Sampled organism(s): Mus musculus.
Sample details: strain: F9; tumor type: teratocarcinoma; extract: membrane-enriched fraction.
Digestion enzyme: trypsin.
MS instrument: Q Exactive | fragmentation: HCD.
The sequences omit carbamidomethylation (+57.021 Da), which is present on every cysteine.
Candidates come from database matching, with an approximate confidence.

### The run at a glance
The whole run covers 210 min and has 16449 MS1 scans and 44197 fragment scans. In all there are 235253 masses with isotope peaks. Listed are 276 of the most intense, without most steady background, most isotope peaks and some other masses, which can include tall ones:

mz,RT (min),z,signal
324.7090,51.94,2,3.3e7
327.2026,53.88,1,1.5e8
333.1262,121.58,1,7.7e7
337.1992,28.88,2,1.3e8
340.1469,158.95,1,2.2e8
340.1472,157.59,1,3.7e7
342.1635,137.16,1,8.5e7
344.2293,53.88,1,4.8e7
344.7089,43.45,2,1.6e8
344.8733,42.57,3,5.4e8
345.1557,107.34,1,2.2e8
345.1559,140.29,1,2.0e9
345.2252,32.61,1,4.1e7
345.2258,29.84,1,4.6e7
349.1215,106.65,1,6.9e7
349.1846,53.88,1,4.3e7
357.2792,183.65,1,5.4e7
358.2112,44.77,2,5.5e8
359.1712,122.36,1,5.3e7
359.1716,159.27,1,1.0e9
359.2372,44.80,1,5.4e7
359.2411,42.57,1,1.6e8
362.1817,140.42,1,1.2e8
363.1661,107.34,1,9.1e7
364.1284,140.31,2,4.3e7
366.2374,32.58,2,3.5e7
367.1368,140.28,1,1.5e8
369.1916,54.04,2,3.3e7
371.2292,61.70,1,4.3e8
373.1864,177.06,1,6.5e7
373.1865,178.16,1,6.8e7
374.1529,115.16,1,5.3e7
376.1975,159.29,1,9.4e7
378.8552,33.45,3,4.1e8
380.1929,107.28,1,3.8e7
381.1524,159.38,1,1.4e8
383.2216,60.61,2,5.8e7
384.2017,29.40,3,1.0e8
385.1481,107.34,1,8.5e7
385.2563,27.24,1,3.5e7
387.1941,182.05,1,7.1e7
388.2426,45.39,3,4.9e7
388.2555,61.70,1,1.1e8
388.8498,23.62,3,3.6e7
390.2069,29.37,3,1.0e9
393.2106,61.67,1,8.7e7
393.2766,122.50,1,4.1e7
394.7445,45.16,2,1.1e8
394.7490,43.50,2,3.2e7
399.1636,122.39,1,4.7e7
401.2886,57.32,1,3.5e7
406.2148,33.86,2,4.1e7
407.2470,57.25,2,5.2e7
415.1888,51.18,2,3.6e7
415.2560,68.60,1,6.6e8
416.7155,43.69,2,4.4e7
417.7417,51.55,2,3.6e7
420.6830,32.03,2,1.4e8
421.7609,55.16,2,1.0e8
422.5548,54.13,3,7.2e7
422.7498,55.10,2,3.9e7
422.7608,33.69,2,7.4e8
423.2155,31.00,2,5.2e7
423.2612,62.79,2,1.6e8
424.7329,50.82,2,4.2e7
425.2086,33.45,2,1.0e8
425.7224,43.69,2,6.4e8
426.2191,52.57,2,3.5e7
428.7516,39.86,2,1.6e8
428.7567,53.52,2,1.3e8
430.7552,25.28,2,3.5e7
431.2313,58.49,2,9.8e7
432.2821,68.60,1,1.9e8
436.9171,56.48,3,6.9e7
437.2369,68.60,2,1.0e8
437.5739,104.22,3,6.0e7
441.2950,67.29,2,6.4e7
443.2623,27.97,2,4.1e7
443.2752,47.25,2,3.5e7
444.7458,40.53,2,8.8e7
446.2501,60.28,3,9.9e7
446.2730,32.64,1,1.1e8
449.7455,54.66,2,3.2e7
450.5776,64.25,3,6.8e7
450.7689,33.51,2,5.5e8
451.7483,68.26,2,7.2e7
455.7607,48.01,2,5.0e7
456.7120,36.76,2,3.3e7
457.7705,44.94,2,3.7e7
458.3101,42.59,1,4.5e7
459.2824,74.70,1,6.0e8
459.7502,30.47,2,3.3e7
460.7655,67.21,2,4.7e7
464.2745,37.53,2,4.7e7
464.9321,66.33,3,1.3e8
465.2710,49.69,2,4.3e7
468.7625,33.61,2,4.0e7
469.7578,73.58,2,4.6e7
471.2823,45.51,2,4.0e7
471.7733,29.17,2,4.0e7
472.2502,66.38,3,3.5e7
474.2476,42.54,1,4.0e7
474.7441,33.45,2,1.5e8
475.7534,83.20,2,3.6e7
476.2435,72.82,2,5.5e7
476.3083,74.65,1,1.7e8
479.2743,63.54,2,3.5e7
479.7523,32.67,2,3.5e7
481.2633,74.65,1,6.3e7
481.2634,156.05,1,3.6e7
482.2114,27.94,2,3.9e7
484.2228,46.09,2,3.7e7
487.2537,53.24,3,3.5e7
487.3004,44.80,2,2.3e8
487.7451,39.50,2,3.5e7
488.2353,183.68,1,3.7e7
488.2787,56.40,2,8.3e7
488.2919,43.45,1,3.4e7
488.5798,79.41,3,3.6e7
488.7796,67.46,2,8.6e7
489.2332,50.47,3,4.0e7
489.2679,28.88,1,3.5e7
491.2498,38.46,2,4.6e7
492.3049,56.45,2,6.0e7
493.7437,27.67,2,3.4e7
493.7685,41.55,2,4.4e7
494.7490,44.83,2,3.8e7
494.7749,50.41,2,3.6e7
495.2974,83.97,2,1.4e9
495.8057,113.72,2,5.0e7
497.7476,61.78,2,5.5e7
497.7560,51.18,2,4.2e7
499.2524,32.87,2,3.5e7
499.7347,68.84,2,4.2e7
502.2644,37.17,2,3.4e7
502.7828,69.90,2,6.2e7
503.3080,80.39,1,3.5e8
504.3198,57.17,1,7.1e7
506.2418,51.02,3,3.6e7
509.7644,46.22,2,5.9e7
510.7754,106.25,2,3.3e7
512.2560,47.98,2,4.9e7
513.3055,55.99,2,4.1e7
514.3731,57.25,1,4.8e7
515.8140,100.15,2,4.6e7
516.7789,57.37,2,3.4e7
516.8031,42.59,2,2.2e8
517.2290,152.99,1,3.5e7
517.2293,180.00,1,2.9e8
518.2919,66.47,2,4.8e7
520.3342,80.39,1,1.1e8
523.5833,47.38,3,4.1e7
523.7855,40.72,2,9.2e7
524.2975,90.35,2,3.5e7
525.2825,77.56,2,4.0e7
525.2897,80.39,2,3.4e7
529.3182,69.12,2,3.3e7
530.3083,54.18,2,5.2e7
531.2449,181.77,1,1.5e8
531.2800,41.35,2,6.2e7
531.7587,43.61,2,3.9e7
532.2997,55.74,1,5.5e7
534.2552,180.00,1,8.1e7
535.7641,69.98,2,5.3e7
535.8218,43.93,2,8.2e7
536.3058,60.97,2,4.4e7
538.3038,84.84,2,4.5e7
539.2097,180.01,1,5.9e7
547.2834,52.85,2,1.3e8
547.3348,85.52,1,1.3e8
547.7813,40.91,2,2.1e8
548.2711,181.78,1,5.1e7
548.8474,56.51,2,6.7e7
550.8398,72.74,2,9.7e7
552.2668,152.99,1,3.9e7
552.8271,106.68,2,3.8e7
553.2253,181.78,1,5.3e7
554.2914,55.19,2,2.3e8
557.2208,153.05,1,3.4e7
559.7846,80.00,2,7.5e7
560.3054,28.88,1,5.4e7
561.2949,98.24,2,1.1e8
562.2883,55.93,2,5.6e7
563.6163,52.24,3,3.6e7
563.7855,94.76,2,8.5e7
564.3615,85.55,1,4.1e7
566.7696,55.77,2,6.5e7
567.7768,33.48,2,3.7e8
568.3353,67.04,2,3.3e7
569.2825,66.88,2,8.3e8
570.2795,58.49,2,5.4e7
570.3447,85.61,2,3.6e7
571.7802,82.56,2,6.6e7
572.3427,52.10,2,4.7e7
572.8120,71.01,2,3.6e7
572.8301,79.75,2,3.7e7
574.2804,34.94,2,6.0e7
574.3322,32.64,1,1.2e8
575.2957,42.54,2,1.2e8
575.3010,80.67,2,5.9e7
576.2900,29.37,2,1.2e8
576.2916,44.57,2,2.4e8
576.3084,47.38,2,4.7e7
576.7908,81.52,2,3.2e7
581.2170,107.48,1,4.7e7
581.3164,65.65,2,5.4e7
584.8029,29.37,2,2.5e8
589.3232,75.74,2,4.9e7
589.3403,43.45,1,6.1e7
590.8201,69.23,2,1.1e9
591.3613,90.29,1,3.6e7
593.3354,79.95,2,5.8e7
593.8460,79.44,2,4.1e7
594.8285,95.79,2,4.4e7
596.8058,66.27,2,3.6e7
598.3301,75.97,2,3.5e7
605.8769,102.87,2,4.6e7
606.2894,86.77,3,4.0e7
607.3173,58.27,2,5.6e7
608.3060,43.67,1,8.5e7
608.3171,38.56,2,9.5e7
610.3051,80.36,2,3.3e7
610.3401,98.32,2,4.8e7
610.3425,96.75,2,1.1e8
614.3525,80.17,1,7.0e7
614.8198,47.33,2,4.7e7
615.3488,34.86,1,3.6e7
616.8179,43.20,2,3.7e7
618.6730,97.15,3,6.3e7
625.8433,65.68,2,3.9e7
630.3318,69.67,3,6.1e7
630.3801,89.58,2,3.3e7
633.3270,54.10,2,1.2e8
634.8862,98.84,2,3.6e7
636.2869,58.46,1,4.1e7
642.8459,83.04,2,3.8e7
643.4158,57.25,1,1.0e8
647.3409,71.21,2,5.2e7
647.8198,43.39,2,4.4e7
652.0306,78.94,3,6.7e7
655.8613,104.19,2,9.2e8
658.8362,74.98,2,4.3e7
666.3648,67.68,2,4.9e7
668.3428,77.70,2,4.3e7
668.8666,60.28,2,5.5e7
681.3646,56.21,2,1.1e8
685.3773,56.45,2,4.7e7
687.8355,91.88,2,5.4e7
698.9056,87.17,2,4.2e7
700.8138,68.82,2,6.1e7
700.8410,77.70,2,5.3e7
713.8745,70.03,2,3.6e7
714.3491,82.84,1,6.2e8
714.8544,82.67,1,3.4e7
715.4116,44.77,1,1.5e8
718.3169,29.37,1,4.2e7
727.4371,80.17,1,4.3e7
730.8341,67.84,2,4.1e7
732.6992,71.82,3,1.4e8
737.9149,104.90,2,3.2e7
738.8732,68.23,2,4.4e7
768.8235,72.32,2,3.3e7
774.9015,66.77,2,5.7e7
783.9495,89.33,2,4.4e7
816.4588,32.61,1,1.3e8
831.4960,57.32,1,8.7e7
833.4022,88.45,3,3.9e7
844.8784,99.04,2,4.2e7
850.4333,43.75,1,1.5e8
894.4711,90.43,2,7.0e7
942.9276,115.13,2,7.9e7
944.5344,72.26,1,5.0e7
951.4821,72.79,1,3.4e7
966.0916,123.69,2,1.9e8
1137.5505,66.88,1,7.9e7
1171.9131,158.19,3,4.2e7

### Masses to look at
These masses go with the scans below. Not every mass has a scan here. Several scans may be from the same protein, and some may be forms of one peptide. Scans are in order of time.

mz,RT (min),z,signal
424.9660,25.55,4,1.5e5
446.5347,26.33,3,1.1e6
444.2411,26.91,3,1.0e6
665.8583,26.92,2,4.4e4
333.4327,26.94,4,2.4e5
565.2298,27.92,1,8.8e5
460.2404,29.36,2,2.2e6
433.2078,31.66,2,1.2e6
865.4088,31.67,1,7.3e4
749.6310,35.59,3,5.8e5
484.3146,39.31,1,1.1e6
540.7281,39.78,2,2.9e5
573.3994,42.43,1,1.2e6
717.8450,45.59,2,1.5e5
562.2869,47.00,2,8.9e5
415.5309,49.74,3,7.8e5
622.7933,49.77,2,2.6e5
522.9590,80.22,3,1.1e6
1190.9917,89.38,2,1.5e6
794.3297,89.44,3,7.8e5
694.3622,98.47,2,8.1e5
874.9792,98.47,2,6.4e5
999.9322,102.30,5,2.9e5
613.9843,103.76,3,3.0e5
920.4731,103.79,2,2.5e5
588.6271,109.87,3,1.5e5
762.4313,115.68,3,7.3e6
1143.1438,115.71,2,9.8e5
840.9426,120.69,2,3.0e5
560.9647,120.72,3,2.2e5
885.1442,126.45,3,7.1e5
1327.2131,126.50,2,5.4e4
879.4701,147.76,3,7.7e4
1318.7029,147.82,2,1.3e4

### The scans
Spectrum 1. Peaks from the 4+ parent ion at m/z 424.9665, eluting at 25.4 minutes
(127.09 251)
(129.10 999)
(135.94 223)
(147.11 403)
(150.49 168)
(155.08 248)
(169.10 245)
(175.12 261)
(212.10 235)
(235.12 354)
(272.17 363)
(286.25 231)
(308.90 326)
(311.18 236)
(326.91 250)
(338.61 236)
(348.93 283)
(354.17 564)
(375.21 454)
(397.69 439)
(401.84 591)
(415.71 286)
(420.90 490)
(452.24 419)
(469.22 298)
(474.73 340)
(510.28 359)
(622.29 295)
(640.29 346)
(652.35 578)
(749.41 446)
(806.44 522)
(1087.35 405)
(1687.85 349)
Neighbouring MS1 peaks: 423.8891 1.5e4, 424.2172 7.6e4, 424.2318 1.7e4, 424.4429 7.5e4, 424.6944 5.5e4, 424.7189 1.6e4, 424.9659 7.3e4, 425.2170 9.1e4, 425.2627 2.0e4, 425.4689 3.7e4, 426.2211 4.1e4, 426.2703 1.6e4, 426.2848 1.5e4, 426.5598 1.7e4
Interpreted peaks:
127.09: int(GP-CO)
155.08: int(GP)
169.10: int(PA)
175.12: y1
212.10: int(GGP)
235.12: b2
272.17: y2
354.17: b3-H2O
375.21: y7(2+)
397.69: b9(2+)
452.24: y9(2+)
474.73: b11(2+)
510.28: y4
622.29: b7-H2O
640.29: b7
652.35: y6
749.41: y7
806.44: y8
Ranking:
* HPHGGPGPGPGPAATHPR, 99%
Source protein: Dehydrodolichyl diphosphate synthase complex subunit Nus1 (Nus1, Q99LJ8)

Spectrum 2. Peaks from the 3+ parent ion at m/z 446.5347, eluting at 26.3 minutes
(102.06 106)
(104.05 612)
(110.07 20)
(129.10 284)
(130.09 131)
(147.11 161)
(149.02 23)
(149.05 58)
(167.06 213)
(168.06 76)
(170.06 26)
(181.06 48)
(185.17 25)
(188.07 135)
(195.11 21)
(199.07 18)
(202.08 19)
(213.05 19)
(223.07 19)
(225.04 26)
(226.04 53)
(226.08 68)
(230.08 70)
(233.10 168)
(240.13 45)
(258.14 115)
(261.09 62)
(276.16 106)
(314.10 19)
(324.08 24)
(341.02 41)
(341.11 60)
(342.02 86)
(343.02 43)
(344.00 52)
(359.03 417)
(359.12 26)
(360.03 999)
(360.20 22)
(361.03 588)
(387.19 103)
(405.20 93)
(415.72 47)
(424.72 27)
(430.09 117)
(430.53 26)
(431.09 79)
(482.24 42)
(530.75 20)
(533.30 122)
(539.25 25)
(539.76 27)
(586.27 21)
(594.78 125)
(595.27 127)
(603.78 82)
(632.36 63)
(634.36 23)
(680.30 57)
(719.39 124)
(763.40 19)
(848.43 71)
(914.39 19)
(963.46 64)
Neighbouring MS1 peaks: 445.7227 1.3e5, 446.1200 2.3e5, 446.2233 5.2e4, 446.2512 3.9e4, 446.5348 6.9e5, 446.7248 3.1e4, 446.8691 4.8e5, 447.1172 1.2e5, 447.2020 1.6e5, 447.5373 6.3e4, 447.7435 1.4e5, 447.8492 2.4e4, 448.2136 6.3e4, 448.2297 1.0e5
Interpreted peaks:
102.06: E immonium
104.05: M immonium
129.10: y1-H2O
130.09: y1-NH3
147.11: y1
233.10: a2
258.14: y2-H2O
261.09: b2
276.16: y2
341.11: int(END-H2O)
359.12: int(END)
360.20: y6(2+)
387.19: y3-H2O
405.20: y3
415.72: y7-H2O(2+)
424.72: y7(2+)
482.24: y8(2+)
530.75: y9-NH3(2+)
533.30: y4
539.25: y9(2+)
539.76: y9(2+) isotope
594.78: y10-H2O(2+)
595.27: y10-H2O(2+) isotope
603.78: y10(2+)
632.36: y5
719.39: y6
848.43: y7
963.46: y8
Ranking:
* MENDESVKEEK, 99%
Source protein: Myelin expression factor 2 (Myef2, Q8C854)

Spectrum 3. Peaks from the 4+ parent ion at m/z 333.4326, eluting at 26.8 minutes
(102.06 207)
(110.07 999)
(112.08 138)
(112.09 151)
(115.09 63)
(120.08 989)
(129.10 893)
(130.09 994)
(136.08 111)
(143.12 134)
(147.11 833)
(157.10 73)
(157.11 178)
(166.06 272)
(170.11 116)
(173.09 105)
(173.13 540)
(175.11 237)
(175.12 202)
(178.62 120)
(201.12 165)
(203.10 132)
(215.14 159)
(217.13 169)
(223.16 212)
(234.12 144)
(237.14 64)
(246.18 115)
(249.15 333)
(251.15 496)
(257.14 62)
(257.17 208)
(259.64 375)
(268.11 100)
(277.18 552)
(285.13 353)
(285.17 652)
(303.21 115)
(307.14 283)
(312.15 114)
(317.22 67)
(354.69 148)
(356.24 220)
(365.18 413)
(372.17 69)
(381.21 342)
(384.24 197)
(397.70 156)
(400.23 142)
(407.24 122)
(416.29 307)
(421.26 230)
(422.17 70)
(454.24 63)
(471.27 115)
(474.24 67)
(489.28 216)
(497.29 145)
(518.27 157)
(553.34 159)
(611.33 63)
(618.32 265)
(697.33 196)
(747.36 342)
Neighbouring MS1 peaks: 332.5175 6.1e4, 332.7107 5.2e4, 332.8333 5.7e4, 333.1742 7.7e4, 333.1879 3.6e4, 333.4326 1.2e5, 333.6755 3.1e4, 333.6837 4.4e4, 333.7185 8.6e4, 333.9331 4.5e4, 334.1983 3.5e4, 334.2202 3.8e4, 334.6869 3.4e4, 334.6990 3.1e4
Interpreted peaks:
102.06: E immonium
112.09: R-NH3 immonium
129.10: y1-H2O
130.09: y1-NH3
147.11: y1
257.17: a2
285.17: b2
303.21: y2
356.24: a3
365.18: y6-H2O(2+)
384.24: b3
454.24: b4-NH3
471.27: b4
474.24: y8(2+)
489.28: y4
618.32: y5
747.36: y6
Ranking:
* RQVSIEEGERK, 99%
Source protein: Ras-related protein Rab-6A (Rab6a, P35279)

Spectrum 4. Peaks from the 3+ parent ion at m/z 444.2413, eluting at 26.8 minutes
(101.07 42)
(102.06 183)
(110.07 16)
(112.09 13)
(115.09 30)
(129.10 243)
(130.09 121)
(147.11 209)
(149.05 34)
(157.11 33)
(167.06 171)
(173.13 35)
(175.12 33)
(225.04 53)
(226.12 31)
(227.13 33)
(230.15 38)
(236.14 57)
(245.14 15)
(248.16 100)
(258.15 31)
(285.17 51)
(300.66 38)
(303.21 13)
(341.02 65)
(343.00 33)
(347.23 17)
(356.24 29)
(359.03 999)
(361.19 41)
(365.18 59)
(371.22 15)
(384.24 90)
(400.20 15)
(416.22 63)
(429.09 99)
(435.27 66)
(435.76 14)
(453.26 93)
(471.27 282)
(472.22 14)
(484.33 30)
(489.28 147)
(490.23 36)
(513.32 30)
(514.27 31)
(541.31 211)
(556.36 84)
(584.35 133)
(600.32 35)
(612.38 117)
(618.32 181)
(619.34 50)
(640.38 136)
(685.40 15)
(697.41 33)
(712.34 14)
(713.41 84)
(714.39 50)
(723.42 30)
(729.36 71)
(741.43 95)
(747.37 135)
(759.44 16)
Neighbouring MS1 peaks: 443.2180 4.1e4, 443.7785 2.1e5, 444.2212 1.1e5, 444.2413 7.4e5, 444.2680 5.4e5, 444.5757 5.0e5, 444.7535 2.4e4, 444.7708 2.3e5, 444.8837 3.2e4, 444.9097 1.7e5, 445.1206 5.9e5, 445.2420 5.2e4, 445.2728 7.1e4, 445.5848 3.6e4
Same neutral mass as scan 3, in a different charge state and at about the same time. Shared peaks include that scan's b2, b3, b4, y1, y2, y4, y5 and y6.
Interpreted peaks:
101.07: Q immonium
102.06: E immonium
112.09: R-NH3 immonium
129.10: y1-H2O
130.09: y1-NH3
147.11: y1
227.13: b4-H2O(2+)
236.14: b4(2+)
245.14: y4(2+)
285.17: b2
300.66: y5-H2O(2+)
303.21: y2
356.24: a3
365.18: y6-H2O(2+)
384.24: b3
453.26: b4-H2O
471.27: b4
472.22: int(EGER)
489.28: y4
556.36: a5
584.35: b5
600.32: y5-H2O
618.32: y5
729.36: y6-H2O
747.37: y6
Ranking:
* RQVSIEEGERK, 99%
Source protein: Ras-related protein Rab-6A (Rab6a, P35279)
Probable second peptide in the scan: RLAAEVTK [z=2] - y2 248.16, y3 347.23, b5 541.31, b6 640.38, b7 741.43

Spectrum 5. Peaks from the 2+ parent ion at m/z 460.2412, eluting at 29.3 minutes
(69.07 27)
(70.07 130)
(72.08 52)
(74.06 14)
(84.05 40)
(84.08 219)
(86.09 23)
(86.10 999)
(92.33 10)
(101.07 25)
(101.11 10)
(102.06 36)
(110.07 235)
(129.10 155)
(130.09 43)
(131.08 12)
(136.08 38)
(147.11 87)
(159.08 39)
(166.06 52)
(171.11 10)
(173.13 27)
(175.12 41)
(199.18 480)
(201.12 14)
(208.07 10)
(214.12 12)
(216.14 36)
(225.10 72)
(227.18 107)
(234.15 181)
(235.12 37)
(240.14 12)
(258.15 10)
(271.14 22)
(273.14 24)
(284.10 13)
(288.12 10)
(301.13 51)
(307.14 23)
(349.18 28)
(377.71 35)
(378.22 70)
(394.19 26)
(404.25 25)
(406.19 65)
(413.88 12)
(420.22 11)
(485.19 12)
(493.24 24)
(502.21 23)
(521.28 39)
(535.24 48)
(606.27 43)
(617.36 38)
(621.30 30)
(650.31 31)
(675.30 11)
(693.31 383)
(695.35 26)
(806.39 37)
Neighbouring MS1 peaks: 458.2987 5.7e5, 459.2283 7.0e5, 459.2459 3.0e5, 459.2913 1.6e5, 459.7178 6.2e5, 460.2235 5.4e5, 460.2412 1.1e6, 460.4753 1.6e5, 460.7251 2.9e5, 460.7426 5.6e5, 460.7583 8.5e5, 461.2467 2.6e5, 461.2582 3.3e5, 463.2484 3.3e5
Interpreted peaks:
84.05: E-H2O immonium
84.08: K-NH3 immonium
86.10: L/I immonium
101.11: K immonium
102.06: E immonium
129.10: y1-H2O
130.09: y1-NH3
131.08: int(SA-CO)
147.11: y1
159.08: int(SA)
173.13: int(IS-CO)
199.18: a2
201.12: int(IS)
216.14: y2-H2O
227.18: b2
234.15: y2
288.12: int(SAE)
349.18: y3
406.19: y4
535.24: y5
606.27: y6
675.30: y7-H2O
693.31: y7
806.39: y8
Ranking:
* IISAEGDSK, 99%
Source protein: Prohibitin 1 (Phb1, P67778)

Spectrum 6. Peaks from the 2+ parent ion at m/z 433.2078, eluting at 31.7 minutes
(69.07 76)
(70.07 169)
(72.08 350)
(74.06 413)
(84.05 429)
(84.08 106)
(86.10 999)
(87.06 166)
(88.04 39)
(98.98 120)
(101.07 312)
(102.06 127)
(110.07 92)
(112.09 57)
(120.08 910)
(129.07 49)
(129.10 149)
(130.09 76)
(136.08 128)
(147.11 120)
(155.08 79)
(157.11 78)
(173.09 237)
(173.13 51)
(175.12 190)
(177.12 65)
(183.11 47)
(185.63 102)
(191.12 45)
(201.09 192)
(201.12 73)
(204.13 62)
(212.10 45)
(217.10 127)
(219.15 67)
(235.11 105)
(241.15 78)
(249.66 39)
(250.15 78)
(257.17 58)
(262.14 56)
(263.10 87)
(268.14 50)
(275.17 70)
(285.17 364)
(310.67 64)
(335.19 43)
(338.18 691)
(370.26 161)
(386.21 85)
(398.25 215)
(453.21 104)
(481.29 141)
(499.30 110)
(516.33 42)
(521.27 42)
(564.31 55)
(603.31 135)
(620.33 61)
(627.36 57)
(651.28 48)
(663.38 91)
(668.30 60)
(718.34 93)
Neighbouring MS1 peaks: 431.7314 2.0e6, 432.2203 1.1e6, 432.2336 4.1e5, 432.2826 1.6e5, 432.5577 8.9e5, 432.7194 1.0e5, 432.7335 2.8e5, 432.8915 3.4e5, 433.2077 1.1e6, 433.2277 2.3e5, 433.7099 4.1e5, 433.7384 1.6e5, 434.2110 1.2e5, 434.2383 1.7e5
Interpreted peaks:
84.05: E-H2O immonium
84.08: K-NH3 immonium
88.04: D immonium
101.07: Q immonium
102.06: E immonium
120.08: F immonium
129.10: y1-H2O
130.09: y1-NH3
147.11: y1
204.13: y2
235.11: a2
263.10: b2
275.17: y3
603.31: y6
718.34: y7
Ranking:
* FDAEQAGK, 99%
Source protein: ATP-dependent RNA helicase DDX24 (Ddx24, Q9ESV0)

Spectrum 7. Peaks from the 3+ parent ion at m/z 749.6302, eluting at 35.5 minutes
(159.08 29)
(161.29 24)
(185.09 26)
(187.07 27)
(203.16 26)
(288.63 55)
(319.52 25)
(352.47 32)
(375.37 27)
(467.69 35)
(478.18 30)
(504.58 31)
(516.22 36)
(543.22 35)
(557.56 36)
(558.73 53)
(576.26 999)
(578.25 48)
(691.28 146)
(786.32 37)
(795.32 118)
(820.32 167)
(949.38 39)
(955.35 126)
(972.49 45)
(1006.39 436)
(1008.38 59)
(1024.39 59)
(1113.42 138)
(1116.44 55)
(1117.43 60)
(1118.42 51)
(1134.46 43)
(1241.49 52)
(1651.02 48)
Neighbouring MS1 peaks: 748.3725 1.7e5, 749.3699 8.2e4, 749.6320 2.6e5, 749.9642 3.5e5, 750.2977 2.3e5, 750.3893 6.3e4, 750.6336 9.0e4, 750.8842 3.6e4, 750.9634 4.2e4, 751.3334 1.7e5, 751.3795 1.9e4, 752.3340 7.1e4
Interpreted peaks:
159.08: int(GT)
185.09: b2
187.07: int(GE)
288.63: y5(2+)
478.18: b9(2+)
558.73: y10-H2O(2+)
576.26: y5
691.28: y6
795.32: b8
820.32: y7
949.38: y8
955.35: b9
1006.39: y9
1008.38: b19(2+)
1024.39: b10-H2O
1113.42: b11
1116.44: y10-H2O
1117.43: y10-NH3
1134.46: y10
1241.49: b12
Ranking:
* SPEAHDGTCSAQGEEDPSCGR, 99%
Source protein: Thioredoxin domain-containing protein 15 (Txndc15, Q6P6J9)

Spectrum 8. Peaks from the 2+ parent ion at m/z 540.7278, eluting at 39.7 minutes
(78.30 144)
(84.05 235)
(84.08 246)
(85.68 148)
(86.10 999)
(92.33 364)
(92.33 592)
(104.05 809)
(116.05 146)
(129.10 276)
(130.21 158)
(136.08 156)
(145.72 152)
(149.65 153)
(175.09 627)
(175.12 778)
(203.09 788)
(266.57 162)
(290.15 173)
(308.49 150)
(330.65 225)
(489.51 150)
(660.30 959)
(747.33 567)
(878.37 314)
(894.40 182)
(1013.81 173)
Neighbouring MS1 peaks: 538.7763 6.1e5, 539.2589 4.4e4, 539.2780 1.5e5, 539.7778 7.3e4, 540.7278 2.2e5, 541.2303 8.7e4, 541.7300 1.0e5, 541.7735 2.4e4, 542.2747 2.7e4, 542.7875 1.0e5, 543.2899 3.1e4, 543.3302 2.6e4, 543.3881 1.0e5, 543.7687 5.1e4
Interpreted peaks:
104.05: M immonium
175.09: a2
175.12: y1
203.09: b2
290.15: y2
330.65: y6(2+)
660.30: y6
747.33: y7
878.37: y8
Ranking:
* MAMSPASDDR, 99%
Source protein: Glypican-1 (Gpc1, Q9QZF2)

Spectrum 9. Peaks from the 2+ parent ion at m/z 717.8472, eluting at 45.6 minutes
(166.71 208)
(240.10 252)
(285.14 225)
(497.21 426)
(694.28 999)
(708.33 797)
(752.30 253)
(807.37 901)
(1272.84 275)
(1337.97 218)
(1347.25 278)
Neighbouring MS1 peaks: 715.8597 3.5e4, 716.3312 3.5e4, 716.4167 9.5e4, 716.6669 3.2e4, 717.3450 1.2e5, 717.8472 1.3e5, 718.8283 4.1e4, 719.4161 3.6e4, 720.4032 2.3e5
Interpreted peaks:
240.10: b2-NH3
497.21: b4-NH3
694.28: y6
708.33: precursor-H2O(2+)
807.37: y7
Ranking:
* QQQELLGQDCSK with an M+1 precursor, 60%
Source protein: Dehydrodolichyl diphosphate synthase complex subunit Nus1 (Nus1, Q99LJ8), if the peptide is right

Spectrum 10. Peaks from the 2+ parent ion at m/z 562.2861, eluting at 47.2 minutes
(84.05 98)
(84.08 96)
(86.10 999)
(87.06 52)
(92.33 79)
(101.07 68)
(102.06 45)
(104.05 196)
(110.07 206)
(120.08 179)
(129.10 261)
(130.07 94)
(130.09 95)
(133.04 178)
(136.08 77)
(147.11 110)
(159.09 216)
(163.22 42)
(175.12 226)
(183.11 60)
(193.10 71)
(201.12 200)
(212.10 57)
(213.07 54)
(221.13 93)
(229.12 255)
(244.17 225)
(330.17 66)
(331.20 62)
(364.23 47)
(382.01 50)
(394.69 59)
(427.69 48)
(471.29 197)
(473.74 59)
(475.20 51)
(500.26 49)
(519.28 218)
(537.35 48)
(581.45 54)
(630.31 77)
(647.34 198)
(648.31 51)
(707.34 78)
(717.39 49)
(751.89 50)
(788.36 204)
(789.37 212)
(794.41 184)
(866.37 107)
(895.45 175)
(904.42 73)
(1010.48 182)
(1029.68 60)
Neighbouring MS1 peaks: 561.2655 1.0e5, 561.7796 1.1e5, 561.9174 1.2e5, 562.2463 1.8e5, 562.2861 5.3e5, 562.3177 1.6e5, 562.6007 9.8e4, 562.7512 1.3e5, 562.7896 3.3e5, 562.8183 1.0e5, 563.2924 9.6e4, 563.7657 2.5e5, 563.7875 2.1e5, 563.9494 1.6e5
Interpreted peaks:
84.05: Q-NH3 immonium
84.08: K-NH3 immonium
86.10: L/I immonium
101.07: Q immonium
120.08: F immonium
129.10: y1-H2O
130.09: y1-NH3
147.11: y1
201.12: a2
229.12: b2
244.17: y2
330.17: b3
331.20: y3
519.28: y5
630.31: y6-NH3
647.34: y6
794.41: y7
895.45: y8
1010.48: y9
Ranking:
* LDTFQSTSPK, 99%
Source protein: ATP-dependent RNA helicase DDX24 (Ddx24, Q9ESV0)

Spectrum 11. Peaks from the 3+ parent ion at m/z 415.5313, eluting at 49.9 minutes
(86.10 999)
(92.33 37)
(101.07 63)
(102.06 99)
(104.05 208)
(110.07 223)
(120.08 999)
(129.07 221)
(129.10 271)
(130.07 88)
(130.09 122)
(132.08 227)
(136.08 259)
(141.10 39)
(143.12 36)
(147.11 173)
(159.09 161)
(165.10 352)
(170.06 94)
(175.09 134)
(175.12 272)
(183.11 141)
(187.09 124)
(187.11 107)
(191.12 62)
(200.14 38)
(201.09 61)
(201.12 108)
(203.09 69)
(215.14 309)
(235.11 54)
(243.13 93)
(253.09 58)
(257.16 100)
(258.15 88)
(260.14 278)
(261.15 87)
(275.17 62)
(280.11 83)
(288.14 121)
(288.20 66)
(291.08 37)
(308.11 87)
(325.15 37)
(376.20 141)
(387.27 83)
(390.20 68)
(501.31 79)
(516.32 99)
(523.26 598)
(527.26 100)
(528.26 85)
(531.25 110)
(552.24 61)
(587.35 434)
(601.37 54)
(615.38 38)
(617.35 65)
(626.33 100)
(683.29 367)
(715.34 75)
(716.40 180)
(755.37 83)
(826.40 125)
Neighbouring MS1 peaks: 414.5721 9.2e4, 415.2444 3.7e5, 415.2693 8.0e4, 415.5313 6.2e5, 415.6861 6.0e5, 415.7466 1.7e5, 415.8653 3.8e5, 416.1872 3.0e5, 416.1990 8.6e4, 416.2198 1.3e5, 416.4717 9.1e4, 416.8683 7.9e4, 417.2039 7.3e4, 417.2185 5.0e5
Interpreted peaks:
101.07: Q immonium
102.06: E immonium
104.05: M immonium
110.07: H immonium
129.10: y1-H2O
130.09: y1-NH3
147.11: y1
159.09: W immonium
187.09: y3-NH3(2+)
257.16: y2-H2O
258.15: y2-NH3
260.14: a2
275.17: y2
288.14: b2
390.20: y3
527.26: y4
626.33: y5
755.37: y6
826.40: y7
Ranking:
* TWMAEVHDQK, 99%
Source protein: ATP-dependent RNA helicase DDX24 (Ddx24, Q9ESV0)

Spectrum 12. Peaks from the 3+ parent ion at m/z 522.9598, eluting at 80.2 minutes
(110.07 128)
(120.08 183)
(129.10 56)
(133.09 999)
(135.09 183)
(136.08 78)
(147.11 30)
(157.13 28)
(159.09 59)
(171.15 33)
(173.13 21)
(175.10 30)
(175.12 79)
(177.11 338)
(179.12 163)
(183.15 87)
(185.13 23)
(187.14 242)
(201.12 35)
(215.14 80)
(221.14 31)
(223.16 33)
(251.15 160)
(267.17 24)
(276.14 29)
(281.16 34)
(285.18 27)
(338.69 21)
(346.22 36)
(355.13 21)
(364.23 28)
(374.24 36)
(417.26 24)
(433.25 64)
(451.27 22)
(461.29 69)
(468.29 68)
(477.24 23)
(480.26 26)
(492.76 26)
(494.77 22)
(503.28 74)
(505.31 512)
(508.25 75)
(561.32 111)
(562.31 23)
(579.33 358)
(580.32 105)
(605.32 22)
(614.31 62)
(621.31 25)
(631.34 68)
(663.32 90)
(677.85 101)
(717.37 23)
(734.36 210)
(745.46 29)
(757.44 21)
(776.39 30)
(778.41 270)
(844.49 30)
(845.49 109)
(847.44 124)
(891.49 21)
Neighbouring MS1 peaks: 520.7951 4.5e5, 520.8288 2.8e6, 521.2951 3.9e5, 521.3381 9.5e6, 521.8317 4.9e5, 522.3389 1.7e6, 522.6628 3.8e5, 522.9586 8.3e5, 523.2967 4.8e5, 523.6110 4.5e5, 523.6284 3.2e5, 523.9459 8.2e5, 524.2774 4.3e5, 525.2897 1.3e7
Interpreted peaks:
110.07: H immonium
120.08: F immonium
129.10: y1-H2O
147.11: y1
223.16: a2
251.15: b2
281.16: b5-H2O(2+)
338.69: b6(2+)
346.22: b3-H2O
364.23: b3
374.24: y3
433.25: b4-H2O
451.27: b4
494.77: y8(2+)
503.28: y4
561.32: b5-H2O
562.31: b5-NH3
579.33: b5
614.31: y5-NH3
631.34: y5
778.41: y6
891.49: y7
Ranking:
* HLLSQPLFQENLK, 99%
Source protein: ATP-dependent RNA helicase DDX24 (Ddx24, Q9ESV0)

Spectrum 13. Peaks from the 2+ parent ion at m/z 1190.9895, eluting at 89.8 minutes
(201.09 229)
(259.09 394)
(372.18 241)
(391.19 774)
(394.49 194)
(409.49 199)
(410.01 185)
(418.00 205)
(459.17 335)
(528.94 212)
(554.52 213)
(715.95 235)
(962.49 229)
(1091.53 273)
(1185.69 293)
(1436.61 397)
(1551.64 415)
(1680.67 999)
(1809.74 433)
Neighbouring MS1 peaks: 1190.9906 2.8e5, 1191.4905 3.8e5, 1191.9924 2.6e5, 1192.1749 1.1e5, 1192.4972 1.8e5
Interpreted peaks:
201.09: b2
259.09: int(EE)
372.18: int(EEL)
391.19: y3
459.17: b4
962.49: y8
1091.53: y9
1436.61: y12
1551.64: y13
1680.67: y14
1809.74: y15
Ranking:
* AEEELEEDDDDELDETLSER, 90%
Source protein: Mitochondrial import receptor subunit TOM22 homolog (Tomm22, Q9CPQ3)

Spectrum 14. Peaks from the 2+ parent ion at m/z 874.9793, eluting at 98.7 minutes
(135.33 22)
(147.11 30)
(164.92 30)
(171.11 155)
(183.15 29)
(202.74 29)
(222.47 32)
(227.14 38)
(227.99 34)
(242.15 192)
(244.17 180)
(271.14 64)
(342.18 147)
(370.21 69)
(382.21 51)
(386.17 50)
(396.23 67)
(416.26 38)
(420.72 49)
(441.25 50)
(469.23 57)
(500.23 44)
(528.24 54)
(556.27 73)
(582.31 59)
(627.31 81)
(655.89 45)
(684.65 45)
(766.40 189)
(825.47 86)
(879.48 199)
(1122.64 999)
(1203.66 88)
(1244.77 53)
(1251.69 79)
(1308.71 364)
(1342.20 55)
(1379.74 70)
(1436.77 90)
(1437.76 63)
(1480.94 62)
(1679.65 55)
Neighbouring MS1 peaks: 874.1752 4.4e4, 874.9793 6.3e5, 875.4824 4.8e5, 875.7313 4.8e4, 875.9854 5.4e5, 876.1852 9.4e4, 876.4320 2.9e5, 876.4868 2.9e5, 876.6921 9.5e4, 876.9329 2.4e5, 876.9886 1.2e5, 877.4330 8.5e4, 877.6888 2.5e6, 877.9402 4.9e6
Interpreted peaks:
147.11: y1
171.11: b2
227.14: y2-NH3
242.15: b3
244.17: y2
271.14: int(AAAG)
370.21: b5
441.25: b6
469.23: int(PEEL)
627.31: b8
825.47: y7
1122.64: y10
1251.69: y11
1308.71: y12
1379.74: y13
1436.77: y14
Ranking:
* VAAAGAGEPLSPEELLPK, 99%
Source protein: Mitochondrial import receptor subunit TOM22 homolog (Tomm22, Q9CPQ3)

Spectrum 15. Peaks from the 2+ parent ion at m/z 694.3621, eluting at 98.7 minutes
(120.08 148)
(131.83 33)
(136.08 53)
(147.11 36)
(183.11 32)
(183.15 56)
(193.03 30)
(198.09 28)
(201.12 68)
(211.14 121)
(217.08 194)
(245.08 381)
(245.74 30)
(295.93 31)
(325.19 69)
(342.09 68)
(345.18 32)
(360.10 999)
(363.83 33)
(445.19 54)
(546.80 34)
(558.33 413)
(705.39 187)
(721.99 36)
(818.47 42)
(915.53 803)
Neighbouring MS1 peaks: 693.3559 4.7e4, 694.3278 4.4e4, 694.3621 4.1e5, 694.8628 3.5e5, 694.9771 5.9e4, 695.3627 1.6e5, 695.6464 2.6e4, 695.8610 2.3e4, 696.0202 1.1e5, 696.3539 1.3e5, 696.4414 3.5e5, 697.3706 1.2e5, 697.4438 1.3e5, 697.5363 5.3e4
Interpreted peaks:
120.08: F immonium
147.11: y1
183.15: int(IP-CO)
211.14: int(IP)
217.08: a2
245.08: b2
325.19: int(PVQ)
342.09: b3-H2O
345.18: y3-NH3
360.10: b3
558.33: y5
705.39: y6
818.47: y7
915.53: y8
Ranking:
* DEDIPLFPVQSK, 99%
Source protein: ATP-dependent RNA helicase DDX24 (Ddx24, Q9ESV0)

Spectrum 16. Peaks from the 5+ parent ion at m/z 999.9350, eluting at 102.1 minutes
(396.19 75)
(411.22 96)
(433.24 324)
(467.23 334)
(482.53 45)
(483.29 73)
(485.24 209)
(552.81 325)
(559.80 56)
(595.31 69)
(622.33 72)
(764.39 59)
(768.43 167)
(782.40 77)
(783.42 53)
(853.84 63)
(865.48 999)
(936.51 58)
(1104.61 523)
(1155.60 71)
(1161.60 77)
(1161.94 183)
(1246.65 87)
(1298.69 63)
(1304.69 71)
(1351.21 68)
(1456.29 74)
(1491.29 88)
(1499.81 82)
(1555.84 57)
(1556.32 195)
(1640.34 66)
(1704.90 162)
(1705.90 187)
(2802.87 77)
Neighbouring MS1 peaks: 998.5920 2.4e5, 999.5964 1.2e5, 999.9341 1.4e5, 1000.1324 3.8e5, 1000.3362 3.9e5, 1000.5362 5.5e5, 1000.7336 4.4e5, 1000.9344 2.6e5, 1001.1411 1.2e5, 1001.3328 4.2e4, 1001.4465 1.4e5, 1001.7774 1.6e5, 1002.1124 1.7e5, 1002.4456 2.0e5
Interpreted peaks: -
Ranking: unassigned

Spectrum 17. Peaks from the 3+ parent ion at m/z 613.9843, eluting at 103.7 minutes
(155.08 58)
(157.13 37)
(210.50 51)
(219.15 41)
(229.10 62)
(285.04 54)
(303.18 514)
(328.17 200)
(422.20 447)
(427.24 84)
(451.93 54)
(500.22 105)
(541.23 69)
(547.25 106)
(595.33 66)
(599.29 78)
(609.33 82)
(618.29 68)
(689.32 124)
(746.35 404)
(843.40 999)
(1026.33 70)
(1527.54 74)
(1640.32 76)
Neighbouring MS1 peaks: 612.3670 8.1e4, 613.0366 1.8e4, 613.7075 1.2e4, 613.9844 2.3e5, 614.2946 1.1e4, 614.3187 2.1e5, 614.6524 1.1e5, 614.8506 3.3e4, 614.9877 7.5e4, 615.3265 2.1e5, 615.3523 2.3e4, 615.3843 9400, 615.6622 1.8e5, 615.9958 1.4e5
Interpreted peaks:
155.08: int(PG)
229.10: int(PM)
303.18: y2
328.17: int(PMV)
422.20: y8(2+)
427.24: int(PMVV)
500.22: b5
547.25: y4
599.29: b6
618.29: y5
689.32: y6
746.35: y7
843.40: y8
Ranking:
* GDPMVVLSVVPGAAEDQR, 90%
Source protein: Thioredoxin domain-containing protein 15 (Txndc15, Q6P6J9)

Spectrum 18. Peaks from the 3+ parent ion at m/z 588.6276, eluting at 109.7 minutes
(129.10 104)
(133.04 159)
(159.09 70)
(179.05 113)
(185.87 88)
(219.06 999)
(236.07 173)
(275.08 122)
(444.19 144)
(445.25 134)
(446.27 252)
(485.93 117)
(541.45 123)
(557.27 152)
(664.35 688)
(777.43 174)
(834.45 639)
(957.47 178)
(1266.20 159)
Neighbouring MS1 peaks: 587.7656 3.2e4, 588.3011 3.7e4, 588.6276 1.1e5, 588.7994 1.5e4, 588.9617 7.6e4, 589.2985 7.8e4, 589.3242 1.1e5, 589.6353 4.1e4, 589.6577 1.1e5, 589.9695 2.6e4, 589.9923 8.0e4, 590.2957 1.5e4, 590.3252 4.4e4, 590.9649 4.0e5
Interpreted peaks:
133.04: C(cam) immonium
159.09: W immonium
275.08: int(CN)
444.19: b3
446.27: y4
557.27: b4
664.35: y6
777.43: y7
834.45: y8
Ranking:
* QEWICNVGISMGLTR, 90%
Source protein: Guanine nucleotide-binding protein-like 3 (Gnl3, Q8CI11)

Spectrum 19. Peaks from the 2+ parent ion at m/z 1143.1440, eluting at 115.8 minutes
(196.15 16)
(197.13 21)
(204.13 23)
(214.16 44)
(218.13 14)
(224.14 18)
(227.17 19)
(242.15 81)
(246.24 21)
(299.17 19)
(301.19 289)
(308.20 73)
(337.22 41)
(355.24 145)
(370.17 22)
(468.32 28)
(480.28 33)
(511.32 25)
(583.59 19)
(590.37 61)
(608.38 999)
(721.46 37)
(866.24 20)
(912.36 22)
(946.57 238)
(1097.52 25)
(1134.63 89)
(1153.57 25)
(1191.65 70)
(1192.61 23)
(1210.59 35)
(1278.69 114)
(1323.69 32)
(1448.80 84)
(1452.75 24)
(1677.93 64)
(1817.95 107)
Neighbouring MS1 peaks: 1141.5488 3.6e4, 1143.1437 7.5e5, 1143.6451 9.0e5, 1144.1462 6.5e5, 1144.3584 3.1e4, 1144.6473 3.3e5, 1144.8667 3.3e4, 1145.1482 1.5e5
Interpreted peaks:
204.13: y2
214.16: a2
224.14: b2-H2O
227.17: int(IL)
242.15: b2
301.19: y3
308.20: int(LPP)
337.22: b3-H2O
355.24: b3
370.17: int(GPNT)
468.32: b4
511.32: y5
608.38: y6
721.46: y7
946.57: y10
1134.63: y12
1191.65: y13
1278.69: y14
1448.80: y16
1817.95: y20
Ranking:
* QILLGPNTGLSGGMPGALPPLPGK, 99%
Source protein: Mitochondrial import receptor subunit TOM22 homolog (Tomm22, Q9CPQ3)

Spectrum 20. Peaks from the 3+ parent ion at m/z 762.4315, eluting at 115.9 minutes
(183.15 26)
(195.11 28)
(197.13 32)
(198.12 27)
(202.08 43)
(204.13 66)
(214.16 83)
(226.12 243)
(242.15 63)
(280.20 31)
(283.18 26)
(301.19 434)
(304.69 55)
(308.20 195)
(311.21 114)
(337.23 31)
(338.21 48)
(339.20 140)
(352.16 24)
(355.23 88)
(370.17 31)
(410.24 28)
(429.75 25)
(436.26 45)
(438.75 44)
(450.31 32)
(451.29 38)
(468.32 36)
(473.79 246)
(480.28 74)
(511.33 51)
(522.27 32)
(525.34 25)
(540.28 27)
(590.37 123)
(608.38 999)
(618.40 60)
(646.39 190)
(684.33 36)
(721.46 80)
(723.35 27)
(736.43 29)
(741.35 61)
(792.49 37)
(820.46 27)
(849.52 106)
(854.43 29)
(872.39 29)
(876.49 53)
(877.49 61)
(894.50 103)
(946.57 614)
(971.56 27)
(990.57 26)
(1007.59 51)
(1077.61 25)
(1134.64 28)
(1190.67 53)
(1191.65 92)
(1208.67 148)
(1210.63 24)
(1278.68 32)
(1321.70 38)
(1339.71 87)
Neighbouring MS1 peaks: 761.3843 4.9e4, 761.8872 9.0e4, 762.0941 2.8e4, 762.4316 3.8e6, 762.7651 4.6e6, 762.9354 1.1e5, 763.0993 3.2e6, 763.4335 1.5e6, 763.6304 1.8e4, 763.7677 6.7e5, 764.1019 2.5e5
The same neutral mass as scan 19, at another charge and at about the same time. Recurring here: that scan's y3, y5, y6, y7, y10, y12, y13 and y14.
Interpreted peaks:
195.11: int(PP)
202.08: int(SGG)
204.13: y2
214.16: a2
226.12: int(PGA)
242.15: b2
283.18: y3-H2O
301.19: y3
304.69: y6(2+)
308.20: int(LPP)
337.23: b3-H2O
338.21: b3-NH3
339.20: int(PGAL)
355.23: b3
370.17: int(GPNT)
436.26: int(PGALP)
450.31: b4-H2O
451.29: b4-NH3
468.32: b4
473.79: y10(2+)
511.33: y5
525.34: b5
608.38: y6
721.46: y7
792.49: y8
820.46: b8-NH3
849.52: y9
876.49: b9-H2O
877.49: b9-NH3
894.50: b9
946.57: y10
990.57: b10-NH3
1007.59: b10
1077.61: y11
1134.64: y12
1191.65: y13
1208.67: b13
1278.68: y14
1321.70: b14-H2O
1339.71: b14
Ranking:
* QILLGPNTGLSGGMPGALPPLPGK, 99%
Source protein: Mitochondrial import receptor subunit TOM22 homolog (Tomm22, Q9CPQ3)

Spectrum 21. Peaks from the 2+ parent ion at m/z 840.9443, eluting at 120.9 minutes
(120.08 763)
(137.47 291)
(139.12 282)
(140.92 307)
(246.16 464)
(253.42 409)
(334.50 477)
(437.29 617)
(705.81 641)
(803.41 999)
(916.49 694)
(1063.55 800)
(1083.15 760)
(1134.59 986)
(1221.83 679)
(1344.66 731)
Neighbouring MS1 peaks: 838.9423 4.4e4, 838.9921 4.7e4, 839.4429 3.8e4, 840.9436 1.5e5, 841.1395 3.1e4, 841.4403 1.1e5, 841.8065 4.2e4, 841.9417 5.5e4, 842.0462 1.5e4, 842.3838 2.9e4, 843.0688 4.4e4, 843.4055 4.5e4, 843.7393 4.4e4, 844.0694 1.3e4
Interpreted peaks:
120.08: F immonium
246.16: y2
803.41: y8
916.49: y9
1063.55: y10
1134.59: y11
Ranking:
* SAFLQAFLGNSLGEAR, 90%
Source protein: Mitochondrial Rho GTPase 2 (Rhot2, Q8JZN7)

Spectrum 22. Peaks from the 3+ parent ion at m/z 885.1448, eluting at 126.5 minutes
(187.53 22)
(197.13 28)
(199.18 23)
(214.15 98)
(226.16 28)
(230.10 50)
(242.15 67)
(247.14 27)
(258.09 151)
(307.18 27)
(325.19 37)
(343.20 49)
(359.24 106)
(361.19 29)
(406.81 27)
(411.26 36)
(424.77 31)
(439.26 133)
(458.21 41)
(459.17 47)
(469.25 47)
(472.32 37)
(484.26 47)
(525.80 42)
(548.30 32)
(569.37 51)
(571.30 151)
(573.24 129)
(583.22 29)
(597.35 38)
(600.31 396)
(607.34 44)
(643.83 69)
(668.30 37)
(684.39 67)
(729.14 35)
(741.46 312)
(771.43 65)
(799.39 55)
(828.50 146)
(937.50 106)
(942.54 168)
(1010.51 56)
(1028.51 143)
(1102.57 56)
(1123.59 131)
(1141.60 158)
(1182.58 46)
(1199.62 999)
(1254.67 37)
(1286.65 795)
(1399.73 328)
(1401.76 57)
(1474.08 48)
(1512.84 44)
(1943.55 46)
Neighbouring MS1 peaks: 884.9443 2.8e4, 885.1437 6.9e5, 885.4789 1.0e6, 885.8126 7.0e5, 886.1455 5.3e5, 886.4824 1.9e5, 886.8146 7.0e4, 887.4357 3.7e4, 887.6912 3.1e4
Interpreted peaks:
214.15: a2
230.10: int(PC-CO)
242.15: b2
258.09: int(PC)
325.19: b3-H2O
343.20: b3
359.24: y3
411.26: int(IISP)
439.26: b4-NH3
458.21: int(SPCL)
459.17: int(SPCN)
472.32: y4
484.26: int(PCLI)
569.37: b5
597.35: int(PCLII)
600.31: y11(2+)
643.83: y12(2+)
684.39: b6
741.46: y7
771.43: b7
828.50: y8
942.54: y9
1010.51: b9-H2O
1028.51: b9
1102.57: y10
1123.59: b10-H2O
1141.60: b10
1182.58: y11-NH3
1199.62: y11
1254.67: b11
1286.65: y12
1399.73: y13
1512.84: y14
Ranking:
* QITIIDSPCLIISPCNSPTALALR, 99%
Source protein: Guanine nucleotide-binding protein-like 3 (Gnl3, Q8CI11)

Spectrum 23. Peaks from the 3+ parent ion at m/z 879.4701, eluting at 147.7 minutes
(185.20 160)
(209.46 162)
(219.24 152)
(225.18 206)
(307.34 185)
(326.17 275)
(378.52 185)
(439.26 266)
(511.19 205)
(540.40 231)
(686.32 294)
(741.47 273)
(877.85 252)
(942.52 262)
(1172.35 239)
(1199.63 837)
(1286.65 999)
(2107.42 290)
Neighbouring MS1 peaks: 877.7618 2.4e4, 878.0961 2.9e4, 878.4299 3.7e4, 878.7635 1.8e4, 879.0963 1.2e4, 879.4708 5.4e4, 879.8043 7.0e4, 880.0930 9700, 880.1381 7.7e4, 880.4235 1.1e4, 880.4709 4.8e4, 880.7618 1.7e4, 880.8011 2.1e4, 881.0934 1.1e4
Relative to scan 22, this peptide measures about 17.02 Da lighter. Recurring here: scan 22's y7, y11 and y12. Moved by the same mass: scan 22's b3 to 326.17.
Interpreted peaks:
326.17: b3
439.26: b4
741.47: y7
942.52: y9
1199.63: y11
1286.65: y12
Ranking:
* (-17.03)-QITIIDSPCLIISPCNSPTALALR, 90%
Source protein: Guanine nucleotide-binding protein-like 3 (Gnl3, Q8CI11)

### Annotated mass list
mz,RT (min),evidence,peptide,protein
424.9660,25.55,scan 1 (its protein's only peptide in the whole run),HPHGGPGPGPGPAATHPR,Nus1 (rests on one peptide)
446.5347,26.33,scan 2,MENDESVKEEK,Myef2
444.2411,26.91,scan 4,RQVSIEEGERK,Rab6a
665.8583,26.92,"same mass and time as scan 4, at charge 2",RQVSIEEGERK,Rab6a
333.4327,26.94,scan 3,RQVSIEEGERK,Rab6a
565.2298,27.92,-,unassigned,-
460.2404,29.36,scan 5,IISAEGDSK,Phb1
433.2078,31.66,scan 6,FDAEQAGK,Ddx24
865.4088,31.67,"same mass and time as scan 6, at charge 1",FDAEQAGK,Ddx24
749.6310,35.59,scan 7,SPEAHDGTCSAQGEEDPSCGR,Txndc15
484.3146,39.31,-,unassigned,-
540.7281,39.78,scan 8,MAMSPASDDR,Gpc1
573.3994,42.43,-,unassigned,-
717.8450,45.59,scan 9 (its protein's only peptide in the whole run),QQQELLGQDCSK with an M+1 precursor (uncertain),"Nus1, if the peptide is right (rests on one peptide)"
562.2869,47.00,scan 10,LDTFQSTSPK,Ddx24
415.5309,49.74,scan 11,TWMAEVHDQK,Ddx24
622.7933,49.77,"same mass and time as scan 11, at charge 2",TWMAEVHDQK,Ddx24
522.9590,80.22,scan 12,HLLSQPLFQENLK,Ddx24
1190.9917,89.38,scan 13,AEEELEEDDDDELDETLSER,Tomm22
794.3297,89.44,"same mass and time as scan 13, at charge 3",AEEELEEDDDDELDETLSER,Tomm22
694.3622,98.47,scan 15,DEDIPLFPVQSK,Ddx24
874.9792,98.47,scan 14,VAAAGAGEPLSPEELLPK,Tomm22
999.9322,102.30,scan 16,unassigned,-
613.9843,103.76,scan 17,GDPMVVLSVVPGAAEDQR,Txndc15
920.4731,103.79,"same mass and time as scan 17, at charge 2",GDPMVVLSVVPGAAEDQR,Txndc15
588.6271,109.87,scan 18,QEWICNVGISMGLTR,Gnl3
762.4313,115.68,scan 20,QILLGPNTGLSGGMPGALPPLPGK,Tomm22
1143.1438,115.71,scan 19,QILLGPNTGLSGGMPGALPPLPGK,Tomm22
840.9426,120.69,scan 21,SAFLQAFLGNSLGEAR,Rhot2
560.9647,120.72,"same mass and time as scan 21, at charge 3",SAFLQAFLGNSLGEAR,Rhot2
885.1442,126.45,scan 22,QITIIDSPCLIISPCNSPTALALR,Gnl3
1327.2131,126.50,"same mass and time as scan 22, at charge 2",QITIIDSPCLIISPCNSPTALALR,Gnl3
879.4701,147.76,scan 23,(-17.03)-QITIIDSPCLIISPCNSPTALALR,Gnl3
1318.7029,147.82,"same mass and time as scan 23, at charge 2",(-17.03)-QITIIDSPCLIISPCNSPTALALR,Gnl3

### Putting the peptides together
- Scans 6, 10, 11, 12 and 15: 5 peptides of ATP-dependent RNA helicase DDX24 (Ddx24, Q9ESV0). These scans cover residues 163-172, 180-189, 361-368, 709-720 and 794-806 of its 857 residues.
- Scans 7 and 17: 2 peptides of Thioredoxin domain-containing protein 15 (Txndc15, Q6P6J9). These scans cover residues 74-112 of its 344 residues.
- Scans 13, 14, 19 and 20: 3 peptides of Mitochondrial import receptor subunit TOM22 homolog (Tomm22, Q9CPQ3). These scans cover residues 5-22, 28-47 and 118-141 of its 142 residues.
- Scans 18, 22 and 23: 2 peptides of Guanine nucleotide-binding protein-like 3 (Gnl3, Q8CI11). These scans cover residues 271-285 and 295-318 of its 538 residues.